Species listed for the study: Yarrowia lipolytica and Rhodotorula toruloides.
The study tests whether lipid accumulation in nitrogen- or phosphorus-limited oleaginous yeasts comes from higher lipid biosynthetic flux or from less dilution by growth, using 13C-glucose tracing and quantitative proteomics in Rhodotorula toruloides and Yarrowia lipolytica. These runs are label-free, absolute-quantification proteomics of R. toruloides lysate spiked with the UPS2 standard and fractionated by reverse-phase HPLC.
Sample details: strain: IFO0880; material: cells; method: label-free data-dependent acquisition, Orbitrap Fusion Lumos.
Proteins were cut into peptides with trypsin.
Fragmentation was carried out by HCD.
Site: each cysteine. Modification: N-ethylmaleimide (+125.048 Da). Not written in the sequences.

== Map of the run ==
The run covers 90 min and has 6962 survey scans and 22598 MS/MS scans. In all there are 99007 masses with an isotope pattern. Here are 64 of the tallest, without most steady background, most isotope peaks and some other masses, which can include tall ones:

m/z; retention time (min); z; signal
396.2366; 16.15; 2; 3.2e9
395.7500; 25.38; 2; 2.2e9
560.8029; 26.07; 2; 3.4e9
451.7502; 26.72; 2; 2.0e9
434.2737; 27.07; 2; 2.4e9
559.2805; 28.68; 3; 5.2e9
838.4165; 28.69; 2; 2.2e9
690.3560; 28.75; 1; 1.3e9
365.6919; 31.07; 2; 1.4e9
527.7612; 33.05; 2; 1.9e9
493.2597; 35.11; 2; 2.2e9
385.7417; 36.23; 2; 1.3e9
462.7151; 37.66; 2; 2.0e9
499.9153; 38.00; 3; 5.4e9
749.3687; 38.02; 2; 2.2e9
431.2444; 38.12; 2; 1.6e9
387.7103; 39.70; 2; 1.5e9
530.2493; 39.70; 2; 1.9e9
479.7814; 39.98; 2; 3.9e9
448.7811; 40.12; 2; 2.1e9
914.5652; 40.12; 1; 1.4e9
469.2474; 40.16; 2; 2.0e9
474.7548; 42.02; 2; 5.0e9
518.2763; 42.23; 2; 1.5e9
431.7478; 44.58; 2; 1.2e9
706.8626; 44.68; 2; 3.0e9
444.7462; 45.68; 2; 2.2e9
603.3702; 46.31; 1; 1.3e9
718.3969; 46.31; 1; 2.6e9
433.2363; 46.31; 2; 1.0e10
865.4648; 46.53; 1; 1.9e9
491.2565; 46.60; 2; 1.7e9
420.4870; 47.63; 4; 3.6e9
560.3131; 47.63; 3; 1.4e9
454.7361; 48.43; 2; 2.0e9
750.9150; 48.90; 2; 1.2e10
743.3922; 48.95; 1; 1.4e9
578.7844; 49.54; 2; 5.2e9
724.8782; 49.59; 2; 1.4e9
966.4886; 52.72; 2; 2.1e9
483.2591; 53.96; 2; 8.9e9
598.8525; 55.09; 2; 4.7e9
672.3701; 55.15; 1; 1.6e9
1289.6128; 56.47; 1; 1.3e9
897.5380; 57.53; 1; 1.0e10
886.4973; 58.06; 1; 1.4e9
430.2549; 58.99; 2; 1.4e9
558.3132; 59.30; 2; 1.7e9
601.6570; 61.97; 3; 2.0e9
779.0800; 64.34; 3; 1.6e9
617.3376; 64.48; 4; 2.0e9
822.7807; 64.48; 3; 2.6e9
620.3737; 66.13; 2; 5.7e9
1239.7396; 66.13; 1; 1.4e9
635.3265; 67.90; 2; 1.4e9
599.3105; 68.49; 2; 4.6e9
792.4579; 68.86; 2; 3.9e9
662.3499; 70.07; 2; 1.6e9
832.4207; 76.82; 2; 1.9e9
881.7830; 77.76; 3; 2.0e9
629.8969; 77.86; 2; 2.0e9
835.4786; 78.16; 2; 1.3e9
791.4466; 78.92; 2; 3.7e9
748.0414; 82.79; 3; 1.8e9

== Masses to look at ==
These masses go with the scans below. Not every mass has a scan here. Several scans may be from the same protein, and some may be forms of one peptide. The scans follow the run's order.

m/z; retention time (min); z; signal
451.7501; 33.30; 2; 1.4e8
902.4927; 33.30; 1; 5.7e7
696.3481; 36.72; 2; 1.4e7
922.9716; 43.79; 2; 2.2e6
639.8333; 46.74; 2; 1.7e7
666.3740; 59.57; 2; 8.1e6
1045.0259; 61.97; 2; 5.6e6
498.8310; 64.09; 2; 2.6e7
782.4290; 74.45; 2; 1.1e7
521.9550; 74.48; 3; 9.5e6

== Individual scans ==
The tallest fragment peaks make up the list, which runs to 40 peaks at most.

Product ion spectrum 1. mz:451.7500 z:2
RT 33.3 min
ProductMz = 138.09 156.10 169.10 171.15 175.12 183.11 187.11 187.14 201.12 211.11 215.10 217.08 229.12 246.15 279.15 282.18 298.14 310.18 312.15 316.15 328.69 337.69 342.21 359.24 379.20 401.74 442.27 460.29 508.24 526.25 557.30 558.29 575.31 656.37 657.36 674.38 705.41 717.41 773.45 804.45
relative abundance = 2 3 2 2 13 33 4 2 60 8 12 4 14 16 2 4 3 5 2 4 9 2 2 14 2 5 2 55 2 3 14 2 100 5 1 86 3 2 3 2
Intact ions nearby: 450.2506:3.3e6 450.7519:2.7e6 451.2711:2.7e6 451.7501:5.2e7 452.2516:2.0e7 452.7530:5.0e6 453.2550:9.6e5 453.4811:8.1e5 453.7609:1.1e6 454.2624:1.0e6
Assigned peaks: 175.12 = y1, 246.15 = y2, 359.24 = y3, 460.29 = y4, 575.31 = y5, 674.38 = y6, 337.69 = y6^2, 773.45 = y7, 229.12 = b2, 342.21 = y3-17, 442.27 = y4-18, 557.30 = y5-18, 558.29 = y5-17, 279.15 = y5-18^2, 656.37 = y6-18, 328.69 = y6-18^2, 211.11 = b2-18, 310.18 = b3-18, 526.25 = b5-18, 201.12 = a2, 187.11 = internal VD-28, 215.10 = internal VD, 217.08 = internal DT, 298.14 = internal VDT-18, 316.15 = internal VDT
Sequence: EVVDTIAR [99%]

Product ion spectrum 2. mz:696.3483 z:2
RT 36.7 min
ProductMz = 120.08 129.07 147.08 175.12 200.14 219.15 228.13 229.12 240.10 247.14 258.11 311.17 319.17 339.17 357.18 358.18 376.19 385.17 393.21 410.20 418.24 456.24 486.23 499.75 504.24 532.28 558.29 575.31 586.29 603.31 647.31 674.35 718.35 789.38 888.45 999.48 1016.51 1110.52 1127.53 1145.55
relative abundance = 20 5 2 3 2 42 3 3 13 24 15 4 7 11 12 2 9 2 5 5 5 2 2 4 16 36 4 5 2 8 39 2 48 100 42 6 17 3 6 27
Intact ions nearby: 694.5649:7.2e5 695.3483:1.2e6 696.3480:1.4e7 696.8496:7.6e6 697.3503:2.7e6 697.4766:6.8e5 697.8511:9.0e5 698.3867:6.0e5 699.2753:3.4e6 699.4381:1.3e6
Assigned peaks: 175.12 = y1, 319.17 = y3, 418.24 = y4, 532.28 = y5, 647.31 = y6, 718.35 = y7, 789.38 = y8, 888.45 = y9, 1016.51 = y10, 1145.55 = y11, 247.14 = b2, 376.19 = b3, 504.24 = b4, 603.31 = b5, 674.35 = b6, 999.48 = y10-17, 499.75 = y10-18^2, 1127.53 = y11-18, 358.18 = b3-18, 486.23 = b4-18, 586.29 = b5-17, 219.15 = a2, 575.31 = a5, 200.14 = internal QV-28, 228.13 = internal QV, 229.12 = internal VE, 240.10 = internal EQ-18, 258.11 = internal EQ, 339.17 = internal VEQ-18, 357.18 = internal VEQ, 456.24 = internal VEQV, 120.08 = F immonium
Sequence: FVEQVAADNVGSR [99%]

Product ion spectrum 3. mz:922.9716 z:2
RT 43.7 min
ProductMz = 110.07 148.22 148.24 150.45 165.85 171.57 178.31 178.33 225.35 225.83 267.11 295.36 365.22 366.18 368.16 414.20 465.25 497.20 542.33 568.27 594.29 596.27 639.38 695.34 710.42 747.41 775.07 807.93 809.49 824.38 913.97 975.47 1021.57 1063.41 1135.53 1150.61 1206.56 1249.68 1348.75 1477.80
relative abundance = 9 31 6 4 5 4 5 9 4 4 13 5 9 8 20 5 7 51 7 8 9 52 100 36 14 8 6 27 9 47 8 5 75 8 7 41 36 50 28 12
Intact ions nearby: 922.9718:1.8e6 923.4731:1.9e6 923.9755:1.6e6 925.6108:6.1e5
Assigned peaks: 542.33 = y5, 639.38 = y6, 710.42 = y7, 809.49 = y8, 1021.57 = y10, 1150.61 = y11, 1249.68 = y12, 1348.75 = y13, 1477.80 = y14, 807.93 = y15^2, 368.16 = b3, 497.20 = b4, 596.27 = b5, 695.34 = b6, 824.38 = b7, 1135.53 = b10, 1206.56 = b11, 568.27 = a5, 913.97 = p-18^2, 267.11 = internal EH, 365.22 = internal VAPP, 366.18 = internal HEV, 465.25 = internal HEVV, 110.07 = H immonium
Sequence: TEHEVVEPDVAPPAVQK [99%]

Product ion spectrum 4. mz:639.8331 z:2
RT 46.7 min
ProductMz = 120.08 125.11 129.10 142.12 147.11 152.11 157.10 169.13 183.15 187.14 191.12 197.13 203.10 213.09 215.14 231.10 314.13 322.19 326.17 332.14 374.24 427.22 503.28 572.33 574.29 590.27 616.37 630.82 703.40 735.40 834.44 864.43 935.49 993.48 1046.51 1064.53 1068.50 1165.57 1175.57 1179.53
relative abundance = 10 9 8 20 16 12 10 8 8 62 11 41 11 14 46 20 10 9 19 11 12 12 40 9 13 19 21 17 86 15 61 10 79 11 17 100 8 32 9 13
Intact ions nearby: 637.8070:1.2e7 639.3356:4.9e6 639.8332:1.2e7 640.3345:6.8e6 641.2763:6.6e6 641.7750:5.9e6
Assigned peaks: 147.11 = y1, 374.24 = y3, 503.28 = y4, 616.37 = y5, 703.40 = y6, 834.44 = y7, 935.49 = y8, 1064.53 = y9, 1165.57 = y10, 215.14 = b2, 129.10 = y1-18, 1046.51 = y9-18, 574.29 = y10-18^2, 197.13 = b2-18, 326.17 = b3-18, 427.22 = b4-18, 187.14 = a2, 630.82 = p-18^2, 203.10 = internal TE-28, 213.09 = internal TE-18, 231.10 = internal TE, 314.13 = internal TET-18, 332.14 = internal TET
Sequence: LTETMSIEQVK [99%]

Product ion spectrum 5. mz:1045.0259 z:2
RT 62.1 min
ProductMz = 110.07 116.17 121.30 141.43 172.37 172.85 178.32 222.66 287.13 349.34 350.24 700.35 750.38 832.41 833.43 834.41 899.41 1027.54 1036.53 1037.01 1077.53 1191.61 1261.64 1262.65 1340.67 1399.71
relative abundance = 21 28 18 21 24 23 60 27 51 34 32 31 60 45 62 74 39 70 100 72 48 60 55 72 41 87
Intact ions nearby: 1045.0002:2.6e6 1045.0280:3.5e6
Assigned peaks: 750.38 = y6, 1077.53 = y9, 1261.64 = y11, 287.13 = b3, 834.41 = b16-17^2, 1036.53 = p-17^2, 110.07 = H immonium, 1262.65 = y11 isotope
Sequence: TNAVTGFHALNVNPTFTER [60%]

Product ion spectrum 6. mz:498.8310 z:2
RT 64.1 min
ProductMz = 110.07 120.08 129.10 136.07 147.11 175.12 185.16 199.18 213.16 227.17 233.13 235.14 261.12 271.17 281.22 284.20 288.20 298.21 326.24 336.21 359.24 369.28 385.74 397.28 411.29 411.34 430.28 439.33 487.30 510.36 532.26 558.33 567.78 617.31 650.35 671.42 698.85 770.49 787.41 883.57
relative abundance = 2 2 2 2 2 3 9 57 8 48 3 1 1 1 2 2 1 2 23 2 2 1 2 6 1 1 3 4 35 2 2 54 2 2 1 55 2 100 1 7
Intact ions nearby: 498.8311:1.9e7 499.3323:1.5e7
Assigned peaks: 175.12 = y1, 288.20 = y2, 359.24 = y3, 430.28 = y4, 487.30 = y5, 558.33 = y6, 671.42 = y7, 336.21 = y7^2, 770.49 = y8, 385.74 = y8^2, 883.57 = y9, 227.17 = b2, 326.24 = b3, 439.33 = b4, 510.36 = b5, 271.17 = y2-17, 199.18 = a2, 185.16 = internal IV-28, 213.16 = internal IV, 284.20 = internal VLA, 397.28 = internal IVLA
Sequence: IIVLAGAALR [99%]

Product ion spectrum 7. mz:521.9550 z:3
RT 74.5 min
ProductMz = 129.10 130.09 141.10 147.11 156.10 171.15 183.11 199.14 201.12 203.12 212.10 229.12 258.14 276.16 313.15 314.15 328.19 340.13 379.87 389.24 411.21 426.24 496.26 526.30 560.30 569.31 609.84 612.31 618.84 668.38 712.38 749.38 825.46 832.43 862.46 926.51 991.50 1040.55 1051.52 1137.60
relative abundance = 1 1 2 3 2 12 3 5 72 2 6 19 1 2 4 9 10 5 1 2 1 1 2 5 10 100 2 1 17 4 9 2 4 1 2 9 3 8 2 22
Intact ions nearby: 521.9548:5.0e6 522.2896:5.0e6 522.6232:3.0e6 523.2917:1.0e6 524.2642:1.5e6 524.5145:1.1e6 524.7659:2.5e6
Assigned peaks: 147.11 = y1, 276.16 = y2, 389.24 = y3, 526.30 = y4, 712.38 = y5, 825.46 = y6, 926.51 = y7, 1040.55 = y8, 1137.60 = y9, 569.31 = y9^2, 618.84 = y10^2, 668.38 = y11^2, 229.12 = b2, 328.19 = b3, 129.10 = y1-18, 130.09 = y1-17, 258.14 = y2-18, 560.30 = y9-18^2, 609.84 = y10-18^2, 201.12 = a2, 171.15 = internal VV-28, 199.14 = internal VV, 212.10 = internal PN, 313.15 = internal PNT, 426.24 = internal PNTL, 612.31 = internal PNTLW, 749.38 = internal PNTLWH
Sequence: DIVVPNTLWHLEK [99%]

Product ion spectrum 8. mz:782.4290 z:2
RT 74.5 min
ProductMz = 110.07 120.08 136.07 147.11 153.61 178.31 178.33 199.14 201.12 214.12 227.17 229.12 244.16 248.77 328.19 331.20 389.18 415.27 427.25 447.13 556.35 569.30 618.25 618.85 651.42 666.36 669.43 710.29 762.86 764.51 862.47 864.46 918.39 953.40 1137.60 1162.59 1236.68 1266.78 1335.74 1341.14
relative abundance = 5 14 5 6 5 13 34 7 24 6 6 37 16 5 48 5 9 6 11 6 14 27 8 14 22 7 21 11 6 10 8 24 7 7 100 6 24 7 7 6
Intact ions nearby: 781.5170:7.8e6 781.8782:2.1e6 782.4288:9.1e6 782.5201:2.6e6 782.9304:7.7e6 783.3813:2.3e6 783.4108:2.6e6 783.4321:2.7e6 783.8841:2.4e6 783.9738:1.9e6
The same neutral mass as scan 7, in a different charge state and at about the same time. Shared peaks include scan 7's b2, b3, y1, y9, y9^2 and y10^2.
Assigned peaks: 147.11 = y1, 1137.60 = y9, 569.30 = y9^2, 1236.68 = y10, 618.85 = y10^2, 1335.74 = y11, 229.12 = b2, 328.19 = b3, 427.25 = b4, 201.12 = a2, 199.14 = internal VV, 110.07 = H immonium
Sequence: DIVVPNTLWHLEK [90%]

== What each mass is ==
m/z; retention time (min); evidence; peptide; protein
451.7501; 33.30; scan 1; EVVDTIAR; Fatty acid synthase subunit alpha (A0A0K3C4G6)
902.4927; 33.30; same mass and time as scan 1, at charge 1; EVVDTIAR; Fatty acid synthase subunit alpha (A0A0K3C4G6)
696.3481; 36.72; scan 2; FVEQVAADNVGSR; Fatty acid synthase subunit alpha (A0A0K3C4G6)
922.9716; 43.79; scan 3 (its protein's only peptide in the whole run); TEHEVVEPDVAPPAVQK; H/ACA ribonucleoprotein complex non-core subunit NAF1 (A0A061AN71) (rests on one peptide)
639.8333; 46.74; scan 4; LTETMSIEQVK; Fatty acid synthase subunit alpha (A0A0K3C4G6)
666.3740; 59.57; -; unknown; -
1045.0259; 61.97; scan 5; TNAVTGFHALNVNPTFTER (uncertain); Putative TfdA family taurine dioxygenase (A0A0K3CV70), if the peptide is right
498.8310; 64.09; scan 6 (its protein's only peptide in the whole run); IIVLAGAALR; RHTO0S07e02498g1_1 (A0A061AYB0) (rests on one peptide)
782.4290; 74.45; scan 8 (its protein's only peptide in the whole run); DIVVPNTLWHLEK; Anp1-domain containing protein (A0A0K3CLU7) (rests on one peptide)
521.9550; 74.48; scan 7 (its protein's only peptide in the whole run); DIVVPNTLWHLEK; Anp1-domain containing protein (A0A0K3CLU7) (rests on one peptide)

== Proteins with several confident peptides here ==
- Scans 1, 2 and 4: 3 peptides of Fatty acid synthase subunit alpha (FGENESH: predicted gene_1.360, A0A0K3C4G6). These scans cover residues 422-434, 706-713 and 760-770 of its 2928 residues.